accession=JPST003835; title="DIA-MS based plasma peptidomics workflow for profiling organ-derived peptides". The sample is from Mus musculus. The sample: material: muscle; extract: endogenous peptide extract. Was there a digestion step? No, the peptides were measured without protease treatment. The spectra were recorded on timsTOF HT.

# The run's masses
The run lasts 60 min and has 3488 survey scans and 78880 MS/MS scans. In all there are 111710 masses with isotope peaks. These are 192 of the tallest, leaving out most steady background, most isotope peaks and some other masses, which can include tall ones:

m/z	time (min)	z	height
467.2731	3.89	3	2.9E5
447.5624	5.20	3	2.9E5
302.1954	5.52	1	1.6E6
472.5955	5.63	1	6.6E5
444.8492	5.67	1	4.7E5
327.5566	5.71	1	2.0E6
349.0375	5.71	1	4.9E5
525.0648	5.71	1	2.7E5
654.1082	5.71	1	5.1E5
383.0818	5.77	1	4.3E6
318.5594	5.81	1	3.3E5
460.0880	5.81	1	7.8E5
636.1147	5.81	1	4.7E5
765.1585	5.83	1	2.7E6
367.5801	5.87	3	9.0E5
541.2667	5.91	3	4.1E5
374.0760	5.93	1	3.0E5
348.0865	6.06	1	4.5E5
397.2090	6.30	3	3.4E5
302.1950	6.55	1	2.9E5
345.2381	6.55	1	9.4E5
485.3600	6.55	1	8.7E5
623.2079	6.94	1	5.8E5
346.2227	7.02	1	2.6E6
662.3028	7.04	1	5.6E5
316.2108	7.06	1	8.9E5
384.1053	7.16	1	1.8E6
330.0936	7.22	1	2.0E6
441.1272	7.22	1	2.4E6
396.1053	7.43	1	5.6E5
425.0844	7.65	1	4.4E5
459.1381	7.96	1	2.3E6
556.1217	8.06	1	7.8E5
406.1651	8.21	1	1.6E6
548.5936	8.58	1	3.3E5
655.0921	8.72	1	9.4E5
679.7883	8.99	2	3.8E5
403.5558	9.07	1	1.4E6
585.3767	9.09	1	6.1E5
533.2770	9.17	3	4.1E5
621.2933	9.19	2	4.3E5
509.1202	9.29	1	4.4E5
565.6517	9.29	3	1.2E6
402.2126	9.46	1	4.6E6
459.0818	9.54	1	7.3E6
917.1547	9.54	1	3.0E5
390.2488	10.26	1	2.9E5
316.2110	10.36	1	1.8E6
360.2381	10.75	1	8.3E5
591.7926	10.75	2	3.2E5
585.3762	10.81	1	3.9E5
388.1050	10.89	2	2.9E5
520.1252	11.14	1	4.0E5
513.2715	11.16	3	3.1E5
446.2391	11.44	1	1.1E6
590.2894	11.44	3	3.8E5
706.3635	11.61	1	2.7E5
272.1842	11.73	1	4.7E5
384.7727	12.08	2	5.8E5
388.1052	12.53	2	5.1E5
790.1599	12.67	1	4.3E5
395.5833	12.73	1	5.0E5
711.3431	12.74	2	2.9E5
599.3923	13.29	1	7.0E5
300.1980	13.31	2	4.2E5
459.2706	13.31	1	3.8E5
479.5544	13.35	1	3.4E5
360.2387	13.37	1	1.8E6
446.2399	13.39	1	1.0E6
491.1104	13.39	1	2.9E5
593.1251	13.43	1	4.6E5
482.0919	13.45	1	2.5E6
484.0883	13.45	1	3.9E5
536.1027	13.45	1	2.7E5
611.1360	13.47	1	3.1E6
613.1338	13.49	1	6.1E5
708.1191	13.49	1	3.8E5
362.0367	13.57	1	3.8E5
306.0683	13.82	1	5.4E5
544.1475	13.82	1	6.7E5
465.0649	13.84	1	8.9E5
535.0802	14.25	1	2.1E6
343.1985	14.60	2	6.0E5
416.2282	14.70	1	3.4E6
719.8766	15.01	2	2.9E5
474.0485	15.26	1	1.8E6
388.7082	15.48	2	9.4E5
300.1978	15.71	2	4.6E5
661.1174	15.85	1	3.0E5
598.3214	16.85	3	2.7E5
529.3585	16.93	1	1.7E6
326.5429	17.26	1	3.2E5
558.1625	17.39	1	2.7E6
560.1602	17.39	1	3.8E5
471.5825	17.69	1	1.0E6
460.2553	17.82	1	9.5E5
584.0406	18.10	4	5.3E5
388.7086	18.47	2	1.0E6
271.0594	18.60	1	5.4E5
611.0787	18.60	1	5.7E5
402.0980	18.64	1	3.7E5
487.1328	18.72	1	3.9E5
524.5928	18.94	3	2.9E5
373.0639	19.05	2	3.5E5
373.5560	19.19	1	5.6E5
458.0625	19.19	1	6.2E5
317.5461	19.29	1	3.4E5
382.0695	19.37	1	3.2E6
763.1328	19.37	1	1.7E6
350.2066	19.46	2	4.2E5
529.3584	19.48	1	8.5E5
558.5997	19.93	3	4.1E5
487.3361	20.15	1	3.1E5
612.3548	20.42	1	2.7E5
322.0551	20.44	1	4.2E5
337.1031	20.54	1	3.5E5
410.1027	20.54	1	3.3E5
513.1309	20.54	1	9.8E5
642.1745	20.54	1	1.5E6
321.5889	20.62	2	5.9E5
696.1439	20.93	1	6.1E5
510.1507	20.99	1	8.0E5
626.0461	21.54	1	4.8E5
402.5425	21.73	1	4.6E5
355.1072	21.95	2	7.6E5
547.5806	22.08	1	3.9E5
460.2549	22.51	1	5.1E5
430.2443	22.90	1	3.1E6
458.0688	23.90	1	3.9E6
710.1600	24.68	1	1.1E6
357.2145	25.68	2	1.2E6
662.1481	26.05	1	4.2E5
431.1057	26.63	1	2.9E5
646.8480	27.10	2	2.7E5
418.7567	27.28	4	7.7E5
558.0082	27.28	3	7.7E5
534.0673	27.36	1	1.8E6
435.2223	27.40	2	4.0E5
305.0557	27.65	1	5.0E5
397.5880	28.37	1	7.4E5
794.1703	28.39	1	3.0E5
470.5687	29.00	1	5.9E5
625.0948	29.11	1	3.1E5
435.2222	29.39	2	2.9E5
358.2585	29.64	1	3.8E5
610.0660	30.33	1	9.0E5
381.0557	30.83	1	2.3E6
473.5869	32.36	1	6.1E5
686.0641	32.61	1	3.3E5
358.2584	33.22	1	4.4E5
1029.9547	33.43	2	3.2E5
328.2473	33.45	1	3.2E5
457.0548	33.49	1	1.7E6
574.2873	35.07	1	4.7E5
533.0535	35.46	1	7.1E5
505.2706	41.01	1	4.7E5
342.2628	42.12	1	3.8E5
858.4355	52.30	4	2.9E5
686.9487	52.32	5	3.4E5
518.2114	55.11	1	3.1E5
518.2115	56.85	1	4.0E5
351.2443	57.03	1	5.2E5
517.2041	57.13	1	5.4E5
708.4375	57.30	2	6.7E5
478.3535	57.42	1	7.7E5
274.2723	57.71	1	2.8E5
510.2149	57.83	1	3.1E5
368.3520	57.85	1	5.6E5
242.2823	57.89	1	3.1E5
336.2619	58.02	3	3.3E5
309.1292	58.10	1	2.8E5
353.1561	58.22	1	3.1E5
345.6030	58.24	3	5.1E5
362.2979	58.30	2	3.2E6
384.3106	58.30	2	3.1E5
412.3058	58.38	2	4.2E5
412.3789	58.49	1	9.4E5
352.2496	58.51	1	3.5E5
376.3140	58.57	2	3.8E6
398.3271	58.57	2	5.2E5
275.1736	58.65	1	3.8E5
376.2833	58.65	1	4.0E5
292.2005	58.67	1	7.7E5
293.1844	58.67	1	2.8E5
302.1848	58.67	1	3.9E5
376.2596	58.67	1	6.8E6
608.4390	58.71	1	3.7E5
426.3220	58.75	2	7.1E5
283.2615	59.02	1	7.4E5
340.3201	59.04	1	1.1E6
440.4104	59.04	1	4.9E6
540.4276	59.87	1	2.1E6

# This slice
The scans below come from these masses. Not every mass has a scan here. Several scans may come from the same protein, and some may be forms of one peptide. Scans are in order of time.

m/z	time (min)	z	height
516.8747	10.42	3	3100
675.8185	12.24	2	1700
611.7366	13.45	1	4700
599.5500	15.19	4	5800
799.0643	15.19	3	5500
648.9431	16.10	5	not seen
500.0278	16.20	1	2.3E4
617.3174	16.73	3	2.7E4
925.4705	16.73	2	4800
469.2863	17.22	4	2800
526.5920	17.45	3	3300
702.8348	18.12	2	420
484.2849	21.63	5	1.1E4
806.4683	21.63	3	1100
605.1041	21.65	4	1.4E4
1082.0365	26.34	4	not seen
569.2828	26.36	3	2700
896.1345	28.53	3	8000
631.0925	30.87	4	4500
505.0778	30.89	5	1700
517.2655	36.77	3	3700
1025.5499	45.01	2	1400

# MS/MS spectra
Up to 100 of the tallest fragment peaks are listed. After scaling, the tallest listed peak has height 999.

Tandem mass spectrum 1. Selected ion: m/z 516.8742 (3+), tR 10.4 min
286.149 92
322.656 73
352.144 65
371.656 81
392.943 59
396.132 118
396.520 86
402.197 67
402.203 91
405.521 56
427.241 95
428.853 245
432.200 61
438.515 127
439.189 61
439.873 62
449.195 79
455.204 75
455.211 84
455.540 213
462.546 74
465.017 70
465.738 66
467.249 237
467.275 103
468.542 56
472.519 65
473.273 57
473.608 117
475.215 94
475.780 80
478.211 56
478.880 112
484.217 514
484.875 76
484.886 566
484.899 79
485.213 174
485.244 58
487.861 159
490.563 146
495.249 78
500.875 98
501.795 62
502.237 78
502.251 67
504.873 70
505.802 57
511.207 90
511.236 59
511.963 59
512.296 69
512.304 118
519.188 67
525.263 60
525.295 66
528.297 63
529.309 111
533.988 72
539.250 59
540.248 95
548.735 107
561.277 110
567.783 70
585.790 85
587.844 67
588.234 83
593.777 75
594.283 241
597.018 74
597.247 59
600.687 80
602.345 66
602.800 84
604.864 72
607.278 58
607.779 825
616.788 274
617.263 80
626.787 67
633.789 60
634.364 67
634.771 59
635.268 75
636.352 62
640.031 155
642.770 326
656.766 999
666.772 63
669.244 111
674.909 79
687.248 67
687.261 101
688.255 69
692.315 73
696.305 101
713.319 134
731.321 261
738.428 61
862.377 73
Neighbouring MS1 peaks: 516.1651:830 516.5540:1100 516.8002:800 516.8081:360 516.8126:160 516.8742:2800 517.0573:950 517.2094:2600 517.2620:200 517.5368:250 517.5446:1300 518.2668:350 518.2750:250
What each peak is: no ion series assigned
Ranked matches: no peptide assigned

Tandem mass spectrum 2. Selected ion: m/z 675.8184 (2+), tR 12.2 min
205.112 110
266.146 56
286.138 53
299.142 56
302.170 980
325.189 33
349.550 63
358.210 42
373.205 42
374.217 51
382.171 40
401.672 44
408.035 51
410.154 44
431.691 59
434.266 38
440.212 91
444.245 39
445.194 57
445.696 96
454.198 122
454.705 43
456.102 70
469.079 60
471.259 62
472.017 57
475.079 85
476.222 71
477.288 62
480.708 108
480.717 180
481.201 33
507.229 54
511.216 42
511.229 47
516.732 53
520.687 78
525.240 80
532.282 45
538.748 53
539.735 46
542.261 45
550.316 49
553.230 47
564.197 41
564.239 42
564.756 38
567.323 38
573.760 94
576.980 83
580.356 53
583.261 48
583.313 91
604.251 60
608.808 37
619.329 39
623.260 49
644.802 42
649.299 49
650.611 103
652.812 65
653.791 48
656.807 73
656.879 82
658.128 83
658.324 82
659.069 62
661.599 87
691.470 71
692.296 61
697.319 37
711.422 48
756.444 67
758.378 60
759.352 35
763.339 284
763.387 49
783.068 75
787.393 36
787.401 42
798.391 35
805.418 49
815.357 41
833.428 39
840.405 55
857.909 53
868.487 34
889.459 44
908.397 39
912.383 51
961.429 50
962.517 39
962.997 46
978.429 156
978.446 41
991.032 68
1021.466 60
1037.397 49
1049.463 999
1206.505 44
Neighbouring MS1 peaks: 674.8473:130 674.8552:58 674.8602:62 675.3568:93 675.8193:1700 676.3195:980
What each peak is: 302.170 = y3 +PSV | 373.205 = y4 +A | 444.245 = y5 +A | 787.393 = y9 | 564.239 = b4 | 692.296 = b5 +Q | 763.339 = b6 +A | 382.171 = b6++ | 454.198 = b8++ +GS | 978.429 = b9 +A | 1049.463 = b10 +A | 525.240 = b10++ | 573.760 = b11++ +P | 401.672 = b7-H2O++ | 445.194 = b8-H2O++ | 480.708 = b9-H2O++ | 481.201 = b9-NH3++ | 564.756 = b11-H2O++ | 1021.466 = a10
Ranked matches:
- RDYEQAGSAAPSV 99%

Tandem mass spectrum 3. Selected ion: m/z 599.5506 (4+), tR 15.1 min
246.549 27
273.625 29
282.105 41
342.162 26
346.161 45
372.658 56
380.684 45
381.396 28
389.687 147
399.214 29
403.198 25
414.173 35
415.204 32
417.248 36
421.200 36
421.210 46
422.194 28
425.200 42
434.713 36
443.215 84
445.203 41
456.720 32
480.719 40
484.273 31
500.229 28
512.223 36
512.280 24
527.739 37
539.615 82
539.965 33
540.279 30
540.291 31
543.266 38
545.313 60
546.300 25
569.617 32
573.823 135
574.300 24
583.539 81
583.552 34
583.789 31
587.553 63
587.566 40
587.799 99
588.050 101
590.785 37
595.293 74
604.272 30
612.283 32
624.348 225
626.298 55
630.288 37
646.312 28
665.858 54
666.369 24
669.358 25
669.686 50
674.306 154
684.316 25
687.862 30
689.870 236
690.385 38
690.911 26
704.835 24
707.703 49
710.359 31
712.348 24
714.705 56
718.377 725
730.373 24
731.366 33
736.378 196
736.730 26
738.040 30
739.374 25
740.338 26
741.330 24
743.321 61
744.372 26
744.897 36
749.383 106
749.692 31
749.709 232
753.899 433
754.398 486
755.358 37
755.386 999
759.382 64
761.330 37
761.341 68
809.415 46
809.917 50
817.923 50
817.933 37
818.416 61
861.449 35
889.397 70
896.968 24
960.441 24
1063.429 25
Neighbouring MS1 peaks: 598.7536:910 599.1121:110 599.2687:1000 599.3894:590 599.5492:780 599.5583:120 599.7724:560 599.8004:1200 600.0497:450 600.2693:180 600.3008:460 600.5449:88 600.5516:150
What each peak is: 545.313 = y9++ | 573.823 = y10++ +G | 624.348 = y11++ +T | 689.870 = y12++ +M | 718.377 = y13++ +G | 753.899 = y14++ +A | 817.923 = y15++ +Q | 861.449 = y16++ +S | 896.968 = y17++ +A | 669.358 = y19+++ +RG | 736.378 = y21+++ +SN | 755.386 = y22+++ +G | 273.625 = b5++ | 674.306 = b7 +GA | 761.341 = b8 +S | 889.397 = b9 +Q | 445.203 = b9++ | 960.441 = b10 +A | 480.719 = b10++ | 744.897 = y14-H2O++ | 809.415 = y15-NH3++ | 743.321 = b8-H2O | 372.658 = b8-NH3++ | 500.229 = b11-H2O++ | 646.312 = a7 | 595.293 = precursor-NH3++++ | 399.214 = int(NRGA) | 415.204 = int(GSNR) | 669.686 = y19+++ isotope | 754.398 = y14++ isotope | 809.917 = y15-NH3++ isotope
Ranked matches:
- MGSNRGASQAGMTGYGRPRQIIS 99%

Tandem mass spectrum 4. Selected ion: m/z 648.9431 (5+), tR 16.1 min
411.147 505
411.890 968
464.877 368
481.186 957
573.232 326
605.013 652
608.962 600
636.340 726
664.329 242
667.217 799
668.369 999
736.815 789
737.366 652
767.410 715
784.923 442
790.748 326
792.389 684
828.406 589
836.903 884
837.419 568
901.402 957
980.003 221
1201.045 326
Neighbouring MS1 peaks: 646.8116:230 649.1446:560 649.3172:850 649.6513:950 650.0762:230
What each peak is: no ion series assigned
Ranked matches: none found

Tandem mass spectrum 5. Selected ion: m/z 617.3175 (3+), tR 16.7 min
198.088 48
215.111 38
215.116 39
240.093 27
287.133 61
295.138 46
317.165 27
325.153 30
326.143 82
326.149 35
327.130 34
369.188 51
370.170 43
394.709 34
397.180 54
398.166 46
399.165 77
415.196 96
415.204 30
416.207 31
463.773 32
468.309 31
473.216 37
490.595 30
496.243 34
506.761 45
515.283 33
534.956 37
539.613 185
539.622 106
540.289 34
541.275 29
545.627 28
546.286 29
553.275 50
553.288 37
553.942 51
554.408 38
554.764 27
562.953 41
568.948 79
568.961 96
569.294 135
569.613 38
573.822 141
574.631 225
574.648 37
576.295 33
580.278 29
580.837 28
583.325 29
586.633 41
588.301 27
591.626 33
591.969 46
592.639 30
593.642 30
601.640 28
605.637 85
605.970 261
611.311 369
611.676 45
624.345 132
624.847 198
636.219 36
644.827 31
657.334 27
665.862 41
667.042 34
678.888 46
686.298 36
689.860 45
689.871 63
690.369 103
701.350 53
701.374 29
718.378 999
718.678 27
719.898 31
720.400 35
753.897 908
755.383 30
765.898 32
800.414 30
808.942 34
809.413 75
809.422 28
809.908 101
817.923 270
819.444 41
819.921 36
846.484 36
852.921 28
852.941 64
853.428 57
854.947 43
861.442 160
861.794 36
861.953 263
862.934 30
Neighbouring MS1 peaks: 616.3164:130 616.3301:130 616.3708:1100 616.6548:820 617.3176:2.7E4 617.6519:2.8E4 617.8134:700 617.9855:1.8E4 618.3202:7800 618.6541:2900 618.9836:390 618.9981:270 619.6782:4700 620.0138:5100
Relative to scan 3, the neutral mass is about 545.24 Da lighter. Recurring here: scan 3's y10++, y11++, y12++, y13++, y14++, y15++ and y16++. Shifted by that mass: that scan's b10 to 415.196 (b5 here).
What each peak is: 463.773 = y8++ | 573.822 = y10++ +GY | 624.345 = y11++ +T | 689.871 = y12++ +M | 718.378 = y13++ +G | 753.897 = y14++ +A | 817.923 = y15++ +Q | 861.442 = y16++ +S | 574.631 = y16+++ | 415.196 = b5 | 809.413 = y15-NH3++ | 852.921 = y16-NH3++ | 198.088 = b3-H2O | 326.149 = b4-H2O | 327.130 = b4-NH3 | 397.180 = b5-H2O | 398.166 = b5-NH3 | 686.298 = b8-H2O | 611.311 = precursor-H2O+++ | 287.133 = int(ASQ) | 624.847 = y11++ isotope | 690.369 = y12++ isotope | 809.908 = y15-NH3++ isotope
Ranked matches:
- GASQAGMTGYGRPRQIIS 90%

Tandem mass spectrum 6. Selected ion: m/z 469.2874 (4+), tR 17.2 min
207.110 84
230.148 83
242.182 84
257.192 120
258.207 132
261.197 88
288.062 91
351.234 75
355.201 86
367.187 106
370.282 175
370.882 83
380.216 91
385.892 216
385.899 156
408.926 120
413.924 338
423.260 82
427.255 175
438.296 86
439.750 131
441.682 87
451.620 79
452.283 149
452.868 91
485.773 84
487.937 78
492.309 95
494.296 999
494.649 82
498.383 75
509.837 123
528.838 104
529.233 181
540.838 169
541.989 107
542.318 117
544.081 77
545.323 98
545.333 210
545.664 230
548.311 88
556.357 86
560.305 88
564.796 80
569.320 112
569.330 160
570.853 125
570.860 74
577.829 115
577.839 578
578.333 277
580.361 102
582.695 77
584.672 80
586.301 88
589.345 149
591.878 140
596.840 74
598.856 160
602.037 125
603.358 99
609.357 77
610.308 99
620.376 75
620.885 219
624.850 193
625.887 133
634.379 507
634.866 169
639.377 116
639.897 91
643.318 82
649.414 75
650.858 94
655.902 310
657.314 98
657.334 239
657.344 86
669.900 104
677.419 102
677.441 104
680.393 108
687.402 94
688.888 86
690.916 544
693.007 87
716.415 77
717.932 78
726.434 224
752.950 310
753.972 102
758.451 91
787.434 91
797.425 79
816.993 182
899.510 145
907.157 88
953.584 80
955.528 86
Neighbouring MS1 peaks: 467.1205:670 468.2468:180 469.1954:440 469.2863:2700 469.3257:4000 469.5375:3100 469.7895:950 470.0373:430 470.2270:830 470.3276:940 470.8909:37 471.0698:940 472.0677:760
What each peak is: 423.260 = y3 +YLK | 494.296 = y4 +A | 624.850 = y11++ | 688.888 = y12++ +K | 752.950 = y13++ +K | 816.993 = y14++ +K | 582.695 = y15+++ +I | 577.839 = b11++ | 634.379 = b12++ +L | 690.916 = b13++ +I | 726.434 = b14++ +A | 680.393 = y12-NH3++ | 569.320 = b11-NH3++ | 717.932 = b14-NH3++ | 370.282 = int(IKK)
Ranked matches:
- AGIKKKGERADLIAYLK 99%

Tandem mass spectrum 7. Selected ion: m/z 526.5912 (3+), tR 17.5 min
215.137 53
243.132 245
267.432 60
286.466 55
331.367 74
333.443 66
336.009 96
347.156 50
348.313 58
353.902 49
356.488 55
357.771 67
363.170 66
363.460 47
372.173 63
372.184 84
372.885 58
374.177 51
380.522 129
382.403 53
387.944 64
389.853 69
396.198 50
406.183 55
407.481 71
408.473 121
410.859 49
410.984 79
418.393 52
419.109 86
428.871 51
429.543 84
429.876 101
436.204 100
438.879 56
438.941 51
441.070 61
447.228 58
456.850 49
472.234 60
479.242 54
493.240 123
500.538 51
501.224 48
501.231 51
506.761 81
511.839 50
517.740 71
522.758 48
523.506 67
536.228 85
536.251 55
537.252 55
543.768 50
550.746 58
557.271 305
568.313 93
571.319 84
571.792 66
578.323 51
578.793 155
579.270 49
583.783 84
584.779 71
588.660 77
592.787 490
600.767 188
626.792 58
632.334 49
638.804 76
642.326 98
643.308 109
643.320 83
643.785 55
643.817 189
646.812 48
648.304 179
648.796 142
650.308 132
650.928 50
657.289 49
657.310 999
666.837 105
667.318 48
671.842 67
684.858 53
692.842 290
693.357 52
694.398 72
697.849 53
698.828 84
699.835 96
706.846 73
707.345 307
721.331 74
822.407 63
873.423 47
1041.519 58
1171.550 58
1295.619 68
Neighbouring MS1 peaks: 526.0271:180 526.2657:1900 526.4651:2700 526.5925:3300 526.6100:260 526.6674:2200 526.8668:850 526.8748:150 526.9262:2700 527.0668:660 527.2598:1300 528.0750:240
What each peak is: 243.132 = b2 +LE | 372.173 = b3 +E | 571.319 = b5 +AK | 822.407 = b7 +NH | 493.240 = b8++ +Y | 557.271 = b9++ +Q | 592.787 = b10++ +A | 657.310 = b11++ +E | 706.846 = b12++ +V | 447.228 = y4-H2O | 583.783 = b10-H2O++ | 1295.619 = b11-H2O | 648.304 = b11-H2O++ | 648.796 = b11-NH3++ | 697.849 = b12-H2O++ | 215.137 = a2
Ranked matches:
- LEEAKNHYQAEVF 99%

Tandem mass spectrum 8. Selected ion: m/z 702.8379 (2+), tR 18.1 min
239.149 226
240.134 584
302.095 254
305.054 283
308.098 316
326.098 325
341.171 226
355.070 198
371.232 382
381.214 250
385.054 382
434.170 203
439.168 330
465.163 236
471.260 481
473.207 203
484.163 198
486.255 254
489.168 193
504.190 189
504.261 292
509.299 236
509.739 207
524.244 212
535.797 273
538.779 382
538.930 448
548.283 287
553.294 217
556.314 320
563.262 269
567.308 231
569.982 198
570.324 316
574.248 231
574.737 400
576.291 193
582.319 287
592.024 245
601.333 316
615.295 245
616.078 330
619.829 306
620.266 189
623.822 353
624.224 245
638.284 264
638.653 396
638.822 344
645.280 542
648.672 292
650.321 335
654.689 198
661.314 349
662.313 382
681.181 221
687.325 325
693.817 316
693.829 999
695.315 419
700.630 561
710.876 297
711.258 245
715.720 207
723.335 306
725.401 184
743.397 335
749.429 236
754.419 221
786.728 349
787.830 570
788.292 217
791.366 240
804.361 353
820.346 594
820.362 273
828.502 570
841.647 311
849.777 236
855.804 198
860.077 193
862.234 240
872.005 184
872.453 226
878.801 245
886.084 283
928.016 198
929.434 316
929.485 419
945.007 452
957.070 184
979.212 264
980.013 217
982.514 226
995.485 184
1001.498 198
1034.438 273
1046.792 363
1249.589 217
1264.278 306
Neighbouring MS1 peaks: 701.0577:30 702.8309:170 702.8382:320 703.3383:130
What each peak is: 620.266 = y5 | 820.346 = y7 +AE | 1034.438 = y9 +DV | 371.232 = b3 +EKL | 486.255 = b4 +D | 1249.589 = b11 | 240.134 = b2-H2O | 567.308 = b5-H2O | 693.829 = precursor-H2O++
Ranked matches:
- EKLDVAESEFTH 90%

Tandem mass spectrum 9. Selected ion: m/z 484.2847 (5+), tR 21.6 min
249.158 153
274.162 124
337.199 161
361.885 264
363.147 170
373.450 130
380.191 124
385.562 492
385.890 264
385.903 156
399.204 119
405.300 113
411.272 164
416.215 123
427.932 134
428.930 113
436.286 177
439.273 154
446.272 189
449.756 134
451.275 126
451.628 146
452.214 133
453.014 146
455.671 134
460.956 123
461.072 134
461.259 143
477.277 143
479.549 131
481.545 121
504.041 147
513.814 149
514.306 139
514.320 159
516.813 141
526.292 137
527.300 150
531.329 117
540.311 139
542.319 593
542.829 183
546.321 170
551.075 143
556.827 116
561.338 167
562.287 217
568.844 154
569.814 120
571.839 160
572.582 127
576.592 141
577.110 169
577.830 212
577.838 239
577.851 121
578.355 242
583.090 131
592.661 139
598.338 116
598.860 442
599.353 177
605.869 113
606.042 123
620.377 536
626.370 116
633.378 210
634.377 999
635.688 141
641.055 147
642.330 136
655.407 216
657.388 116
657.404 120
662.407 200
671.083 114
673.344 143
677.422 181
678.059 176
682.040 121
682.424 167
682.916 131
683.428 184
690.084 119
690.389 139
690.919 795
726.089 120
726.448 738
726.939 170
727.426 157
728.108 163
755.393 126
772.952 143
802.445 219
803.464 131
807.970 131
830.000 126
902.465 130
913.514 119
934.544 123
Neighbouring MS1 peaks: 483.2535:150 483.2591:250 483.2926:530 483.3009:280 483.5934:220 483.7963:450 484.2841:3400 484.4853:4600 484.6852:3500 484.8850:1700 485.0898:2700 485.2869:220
Against scan 6, this peptide measures about 543.27 Da heavier. Recurring here: scan 6's b11++, b12++, b13++ and b14++.
What each peak is: 363.147 = y3 +TNE | 562.287 = y5 +KA | 690.389 = y6 +K | 803.464 = y7 +L | 726.089 = y19+++ | 577.838 = b11++ | 385.562 = b11+++ | 634.377 = b12++ +L | 690.919 = b13++ +I | 460.956 = b13+++ | 726.448 = b14++ +A | 807.970 = b15++ +Y | 673.344 = y6-NH3
Ranked matches:
- AGIKKKGERADLIAYLKKATNE 90%

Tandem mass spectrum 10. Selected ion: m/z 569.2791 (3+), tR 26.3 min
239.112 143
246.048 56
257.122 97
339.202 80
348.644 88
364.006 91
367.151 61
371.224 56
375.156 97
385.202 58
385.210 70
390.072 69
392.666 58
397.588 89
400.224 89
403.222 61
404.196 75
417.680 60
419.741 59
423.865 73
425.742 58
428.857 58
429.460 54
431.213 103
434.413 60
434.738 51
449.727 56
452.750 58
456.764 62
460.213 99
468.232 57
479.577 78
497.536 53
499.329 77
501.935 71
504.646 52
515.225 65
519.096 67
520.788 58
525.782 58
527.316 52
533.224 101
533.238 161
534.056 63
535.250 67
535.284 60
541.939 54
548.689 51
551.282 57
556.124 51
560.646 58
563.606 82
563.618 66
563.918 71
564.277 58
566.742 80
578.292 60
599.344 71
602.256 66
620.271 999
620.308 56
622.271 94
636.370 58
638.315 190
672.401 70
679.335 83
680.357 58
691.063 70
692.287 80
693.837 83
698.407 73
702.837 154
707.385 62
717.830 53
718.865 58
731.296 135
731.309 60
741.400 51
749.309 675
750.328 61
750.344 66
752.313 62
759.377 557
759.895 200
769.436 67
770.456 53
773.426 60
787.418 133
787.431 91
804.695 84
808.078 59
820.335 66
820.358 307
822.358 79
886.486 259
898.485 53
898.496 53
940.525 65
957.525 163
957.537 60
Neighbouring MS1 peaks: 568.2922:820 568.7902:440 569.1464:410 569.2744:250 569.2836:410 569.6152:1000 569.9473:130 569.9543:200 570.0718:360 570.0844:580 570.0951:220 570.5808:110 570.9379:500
Compared with scan 8, this peptide measures about 301.15 Da heavier. Shared peaks include scan 8's y5 and y7. Shifted by that mass: scan 8's b3 to 672.401 (b6 here), b4 to 787.418 (b7 here).
What each peak is: 257.122 = y2 +TH | 404.196 = y3 +F | 533.238 = y4 +E | 620.271 = y5 +S | 749.309 = y6 +E | 375.156 = y6++ | 820.358 = y7 +A | 460.213 = y8++ +V | 638.315 = y11++ +KLD | 702.837 = y12++ +E | 759.377 = y13++ +L | 431.213 = b4 | 672.401 = b6 +KL | 787.418 = b7 +D | 886.486 = b8 +V | 957.525 = b9 +A | 239.112 = y2-H2O | 515.225 = y4-H2O | 602.256 = y5-H2O | 731.296 = y6-H2O | 693.837 = y12-H2O++ | 385.210 = b7-H2O++ | 434.738 = b8-H2O++ | 578.292 = b11-H2O++ | 403.222 = a4 | 563.606 = precursor-NH3+++
Ranked matches:
- STLEKLDVAESEFTH 99%

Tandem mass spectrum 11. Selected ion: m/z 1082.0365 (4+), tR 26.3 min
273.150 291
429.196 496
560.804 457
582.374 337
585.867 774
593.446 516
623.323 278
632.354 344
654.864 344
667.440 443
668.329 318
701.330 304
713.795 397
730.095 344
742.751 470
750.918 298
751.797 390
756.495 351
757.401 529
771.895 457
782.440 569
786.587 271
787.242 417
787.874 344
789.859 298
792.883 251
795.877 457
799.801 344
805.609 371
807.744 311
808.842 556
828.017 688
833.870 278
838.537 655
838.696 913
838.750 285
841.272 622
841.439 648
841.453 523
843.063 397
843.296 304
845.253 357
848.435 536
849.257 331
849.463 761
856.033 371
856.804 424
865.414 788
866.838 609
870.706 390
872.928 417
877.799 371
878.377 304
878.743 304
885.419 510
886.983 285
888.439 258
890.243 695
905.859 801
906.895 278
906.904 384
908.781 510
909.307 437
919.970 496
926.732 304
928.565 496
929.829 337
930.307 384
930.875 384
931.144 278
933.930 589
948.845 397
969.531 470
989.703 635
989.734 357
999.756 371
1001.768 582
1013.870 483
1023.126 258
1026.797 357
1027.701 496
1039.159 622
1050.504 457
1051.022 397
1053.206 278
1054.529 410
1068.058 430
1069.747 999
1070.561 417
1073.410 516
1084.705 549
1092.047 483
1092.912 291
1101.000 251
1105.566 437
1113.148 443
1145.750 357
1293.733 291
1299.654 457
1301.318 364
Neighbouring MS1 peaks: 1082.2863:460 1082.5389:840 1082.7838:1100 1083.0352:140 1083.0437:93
What each peak is: no ion series assigned
Ranked matches: unidentified

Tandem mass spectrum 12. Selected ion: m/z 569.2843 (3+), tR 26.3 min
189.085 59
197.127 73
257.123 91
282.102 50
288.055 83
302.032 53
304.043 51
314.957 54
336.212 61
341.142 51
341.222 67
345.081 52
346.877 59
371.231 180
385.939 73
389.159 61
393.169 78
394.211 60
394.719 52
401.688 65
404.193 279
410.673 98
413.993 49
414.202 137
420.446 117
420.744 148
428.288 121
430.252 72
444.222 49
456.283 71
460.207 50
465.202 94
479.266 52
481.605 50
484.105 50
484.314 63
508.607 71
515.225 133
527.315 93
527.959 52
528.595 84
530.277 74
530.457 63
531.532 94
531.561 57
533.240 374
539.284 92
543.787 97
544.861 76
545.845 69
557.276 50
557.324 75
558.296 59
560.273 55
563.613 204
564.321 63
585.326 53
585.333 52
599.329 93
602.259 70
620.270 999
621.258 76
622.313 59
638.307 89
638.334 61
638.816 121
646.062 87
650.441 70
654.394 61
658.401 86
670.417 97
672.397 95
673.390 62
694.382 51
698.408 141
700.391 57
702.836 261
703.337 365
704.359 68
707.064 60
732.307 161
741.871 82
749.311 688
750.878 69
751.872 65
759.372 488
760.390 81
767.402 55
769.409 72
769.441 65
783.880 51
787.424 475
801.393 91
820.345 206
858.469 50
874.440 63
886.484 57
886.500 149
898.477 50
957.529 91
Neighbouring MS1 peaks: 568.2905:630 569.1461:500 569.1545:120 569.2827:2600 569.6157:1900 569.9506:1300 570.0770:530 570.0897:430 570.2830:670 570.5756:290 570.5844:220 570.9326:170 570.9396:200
Same precursor as scan 10 and at about the same time. The peaks in common include scan 10's y4, y5, y6, y7, y8++, y11++, y12++ and y13++.
What each peak is: 257.123 = y2 +TH | 404.193 = y3 +F | 533.240 = y4 +E | 620.270 = y5 +S | 749.311 = y6 +E | 820.345 = y7 +A | 410.673 = y7++ | 460.207 = y8++ +V | 638.307 = y11++ +KLD | 702.836 = y12++ +E | 759.372 = y13++ +L | 189.085 = b2 +ST | 672.397 = b6 | 787.424 = b7 +D | 394.211 = b7++ | 886.484 = b8 +V | 957.529 = b9 +A | 479.266 = b9++ | 543.787 = b10++ +E | 515.225 = y4-H2O | 602.259 = y5-H2O | 750.878 = y13-NH3++ | 801.393 = y14-NH3++ | 654.394 = b6-H2O | 769.409 = b7-H2O | 563.613 = precursor-NH3+++ | 371.231 = int(LEK) | 456.283 = int(KLDV) | 484.314 = int(LEKL) | 703.337 = y12++ isotope
Ranked matches:
- STLEKLDVAESEFTH 99%

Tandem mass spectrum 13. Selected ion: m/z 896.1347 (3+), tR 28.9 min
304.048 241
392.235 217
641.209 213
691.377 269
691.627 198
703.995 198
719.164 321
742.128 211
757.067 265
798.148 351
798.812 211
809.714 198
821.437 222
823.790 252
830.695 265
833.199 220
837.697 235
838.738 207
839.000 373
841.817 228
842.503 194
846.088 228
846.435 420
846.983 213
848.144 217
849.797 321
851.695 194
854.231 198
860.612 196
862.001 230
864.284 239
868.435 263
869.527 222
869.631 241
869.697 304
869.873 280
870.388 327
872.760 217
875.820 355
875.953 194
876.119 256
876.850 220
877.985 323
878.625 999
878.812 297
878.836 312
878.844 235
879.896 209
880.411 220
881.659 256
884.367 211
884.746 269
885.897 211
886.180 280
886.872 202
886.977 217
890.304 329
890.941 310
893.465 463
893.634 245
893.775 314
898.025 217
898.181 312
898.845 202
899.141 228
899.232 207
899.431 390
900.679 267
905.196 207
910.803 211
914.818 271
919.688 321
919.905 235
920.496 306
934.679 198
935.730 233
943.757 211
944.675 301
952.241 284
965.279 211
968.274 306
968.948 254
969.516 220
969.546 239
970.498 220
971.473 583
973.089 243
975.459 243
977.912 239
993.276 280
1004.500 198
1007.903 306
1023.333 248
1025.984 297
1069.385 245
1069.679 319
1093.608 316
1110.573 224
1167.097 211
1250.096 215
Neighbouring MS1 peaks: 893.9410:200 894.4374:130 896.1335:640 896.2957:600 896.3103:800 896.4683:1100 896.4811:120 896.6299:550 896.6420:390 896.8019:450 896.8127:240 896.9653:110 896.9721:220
What each peak is: no ion series assigned
Ranked matches: unknown

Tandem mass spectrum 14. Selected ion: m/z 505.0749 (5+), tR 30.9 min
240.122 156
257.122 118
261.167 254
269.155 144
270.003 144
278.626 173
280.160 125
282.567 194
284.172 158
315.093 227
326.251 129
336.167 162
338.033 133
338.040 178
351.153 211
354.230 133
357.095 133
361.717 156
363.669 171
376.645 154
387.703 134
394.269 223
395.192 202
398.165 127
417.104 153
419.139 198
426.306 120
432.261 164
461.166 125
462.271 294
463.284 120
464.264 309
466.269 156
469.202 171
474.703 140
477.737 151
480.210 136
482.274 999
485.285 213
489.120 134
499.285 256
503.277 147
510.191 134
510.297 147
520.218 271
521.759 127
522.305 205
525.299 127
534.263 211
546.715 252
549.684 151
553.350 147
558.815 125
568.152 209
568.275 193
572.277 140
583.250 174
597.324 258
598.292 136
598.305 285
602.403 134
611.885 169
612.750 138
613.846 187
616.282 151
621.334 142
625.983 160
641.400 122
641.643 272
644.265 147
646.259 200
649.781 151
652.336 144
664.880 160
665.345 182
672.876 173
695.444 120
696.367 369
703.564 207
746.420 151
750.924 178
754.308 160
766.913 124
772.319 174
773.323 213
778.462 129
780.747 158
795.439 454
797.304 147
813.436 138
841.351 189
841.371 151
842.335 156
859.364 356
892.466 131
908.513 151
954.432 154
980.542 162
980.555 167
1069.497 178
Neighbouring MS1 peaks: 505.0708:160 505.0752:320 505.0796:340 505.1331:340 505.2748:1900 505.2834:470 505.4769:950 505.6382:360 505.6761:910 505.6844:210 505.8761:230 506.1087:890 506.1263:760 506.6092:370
What each peak is: 284.172 = y2 +HK | 482.274 = y4 +PT | 696.367 = y6 +VD | 795.439 = y7 +V | 462.271 = y8++ +K | 980.555 = y9 +G | 613.846 = y11++ +FV | 464.264 = y4-H2O | 534.263 = b9-H2O++
Ranked matches:
- IIFEEHTQSPIFVGKVVDPTHK 90%

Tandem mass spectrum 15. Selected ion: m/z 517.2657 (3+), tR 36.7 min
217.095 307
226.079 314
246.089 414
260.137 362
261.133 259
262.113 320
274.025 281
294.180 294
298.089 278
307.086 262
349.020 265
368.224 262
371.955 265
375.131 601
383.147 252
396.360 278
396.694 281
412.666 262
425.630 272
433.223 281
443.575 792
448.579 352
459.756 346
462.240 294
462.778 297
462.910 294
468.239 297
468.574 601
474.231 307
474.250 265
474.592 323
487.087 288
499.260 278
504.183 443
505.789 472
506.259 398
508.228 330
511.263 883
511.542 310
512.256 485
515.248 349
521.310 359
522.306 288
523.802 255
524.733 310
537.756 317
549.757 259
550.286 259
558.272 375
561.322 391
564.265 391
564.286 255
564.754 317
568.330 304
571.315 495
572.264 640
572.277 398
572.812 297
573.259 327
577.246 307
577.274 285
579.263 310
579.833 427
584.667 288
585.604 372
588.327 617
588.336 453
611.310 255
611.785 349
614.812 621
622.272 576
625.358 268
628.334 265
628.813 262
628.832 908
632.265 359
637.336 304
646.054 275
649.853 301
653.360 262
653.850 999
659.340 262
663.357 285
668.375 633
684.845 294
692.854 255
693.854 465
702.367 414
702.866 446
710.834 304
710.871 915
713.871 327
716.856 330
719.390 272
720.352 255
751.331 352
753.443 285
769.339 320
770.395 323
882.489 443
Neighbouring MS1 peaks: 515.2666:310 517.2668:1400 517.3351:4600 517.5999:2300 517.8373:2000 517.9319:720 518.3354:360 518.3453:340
What each peak is: 294.180 = y2 +KF | 521.310 = y4 +NL | 668.375 = y5 +F | 459.756 = y7++ +HL | 523.802 = y8++ +K | 588.336 = y9++ +E | 653.850 = y10++ +M | 710.871 = y11++ +N | 474.250 = y11+++ | 375.131 = b3 +(ac)-SNM | 504.183 = b4 +E | 632.265 = b5 +K | 769.339 = b6 +H | 515.248 = b8++ +LF | 572.264 = b9++ +N | 628.813 = b10++ +L | 692.854 = b11++ +K | 702.367 = y11-NH3++ | 226.079 = b2-H2O | 751.331 = b6-H2O | 511.263 = precursor-H2O+++ | 702.866 = y11-NH3++ isotope
Ranked matches:
- (ac)-SNMEKHLFNLKF 99%

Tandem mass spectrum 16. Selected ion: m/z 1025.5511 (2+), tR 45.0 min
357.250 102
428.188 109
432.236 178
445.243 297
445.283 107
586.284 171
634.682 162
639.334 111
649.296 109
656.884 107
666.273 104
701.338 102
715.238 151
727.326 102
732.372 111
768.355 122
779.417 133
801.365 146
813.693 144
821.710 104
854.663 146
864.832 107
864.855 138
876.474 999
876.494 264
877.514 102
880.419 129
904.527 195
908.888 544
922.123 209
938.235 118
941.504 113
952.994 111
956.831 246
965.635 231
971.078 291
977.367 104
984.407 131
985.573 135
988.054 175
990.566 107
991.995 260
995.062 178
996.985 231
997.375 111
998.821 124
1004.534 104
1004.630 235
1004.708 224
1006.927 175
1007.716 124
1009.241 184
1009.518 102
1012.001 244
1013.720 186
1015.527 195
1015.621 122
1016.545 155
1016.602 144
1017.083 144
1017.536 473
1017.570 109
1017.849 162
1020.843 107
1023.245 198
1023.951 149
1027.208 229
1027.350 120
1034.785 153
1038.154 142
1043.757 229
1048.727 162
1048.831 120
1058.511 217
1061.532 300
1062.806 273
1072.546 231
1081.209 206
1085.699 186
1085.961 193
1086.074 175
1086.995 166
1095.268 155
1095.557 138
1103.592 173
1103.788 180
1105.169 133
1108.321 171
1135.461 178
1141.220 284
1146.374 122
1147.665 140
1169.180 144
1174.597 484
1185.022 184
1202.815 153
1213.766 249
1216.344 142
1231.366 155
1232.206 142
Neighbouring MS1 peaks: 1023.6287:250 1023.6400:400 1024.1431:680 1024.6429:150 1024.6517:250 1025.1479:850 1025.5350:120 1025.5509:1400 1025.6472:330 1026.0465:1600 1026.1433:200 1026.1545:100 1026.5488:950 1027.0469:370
What each peak is: 357.250 = y3 +PLK | 779.417 = y7 | 876.474 = y8 +P | 586.284 = b5 | 801.365 = b7 +NT | 1061.532 = b9 +FL | 1174.597 = b10 +I | 1016.545 = precursor-H2O++
Ranked matches:
- LESQQNTFLIPTSFSPLK 90%

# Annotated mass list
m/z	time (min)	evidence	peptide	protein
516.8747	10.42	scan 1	unknown	-
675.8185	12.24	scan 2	RDYEQAGSAAPSV	Mustn1
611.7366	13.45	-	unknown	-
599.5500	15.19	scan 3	MGSNRGASQAGMTGYGRPRQIIS	Tagln
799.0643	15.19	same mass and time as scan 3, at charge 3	MGSNRGASQAGMTGYGRPRQIIS	Tagln
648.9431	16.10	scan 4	unknown	-
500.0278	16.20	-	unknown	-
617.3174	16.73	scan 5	GASQAGMTGYGRPRQIIS	Tagln
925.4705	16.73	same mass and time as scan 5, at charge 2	GASQAGMTGYGRPRQIIS	Tagln
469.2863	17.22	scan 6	AGIKKKGERADLIAYLK	Cycs
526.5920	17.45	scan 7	LEEAKNHYQAEVF	Serpina1b (or a close relative)
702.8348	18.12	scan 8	EKLDVAESEFTH	Pip5k1a
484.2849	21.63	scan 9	AGIKKKGERADLIAYLKKATNE	Cycs
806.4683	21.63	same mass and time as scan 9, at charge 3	AGIKKKGERADLIAYLKKATNE	Cycs
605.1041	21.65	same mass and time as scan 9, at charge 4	AGIKKKGERADLIAYLKKATNE	Cycs
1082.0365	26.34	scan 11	unknown	-
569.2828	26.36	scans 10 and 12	STLEKLDVAESEFTH	Pip5k1a
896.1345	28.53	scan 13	unknown	-
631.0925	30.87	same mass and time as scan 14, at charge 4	IIFEEHTQSPIFVGKVVDPTHK	Serpina1b (or a close relative)
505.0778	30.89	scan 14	IIFEEHTQSPIFVGKVVDPTHK	Serpina1b (or a close relative)
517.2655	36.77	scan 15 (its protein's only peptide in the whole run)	(ac)-SNMEKHLFNLKF	Chmp1b1 (or a close relative) (rests on one peptide)
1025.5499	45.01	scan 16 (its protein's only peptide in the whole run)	LESQQNTFLIPTSFSPLK	Nipsnap3b (rests on one peptide)

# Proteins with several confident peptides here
- Scans 3 and 5: 2 peptides of Transgelin (Tagln, P37804). These scans cover residues 179-201 of its 201 residues.
- Scans 6 and 9: 2 peptides of Cytochrome c, somatic (Cycs, P62897). These scans cover residues 84-105 of its 105 residues.
- Scans 7 and 14: 2 peptides of Alpha-1-antitrypsin 1-2 (Serpina1b, P22599). These scans cover residues 149-161 and 392-413 of its 413 residues. Each could also come from a close relative.
- Scans 8, 10 and 12: 2 peptides of Phosphatidylinositol 4-phosphate 5-kinase type-1 alpha (Pip5k1a, P70182). These scans cover residues 532-546 of its 546 residues.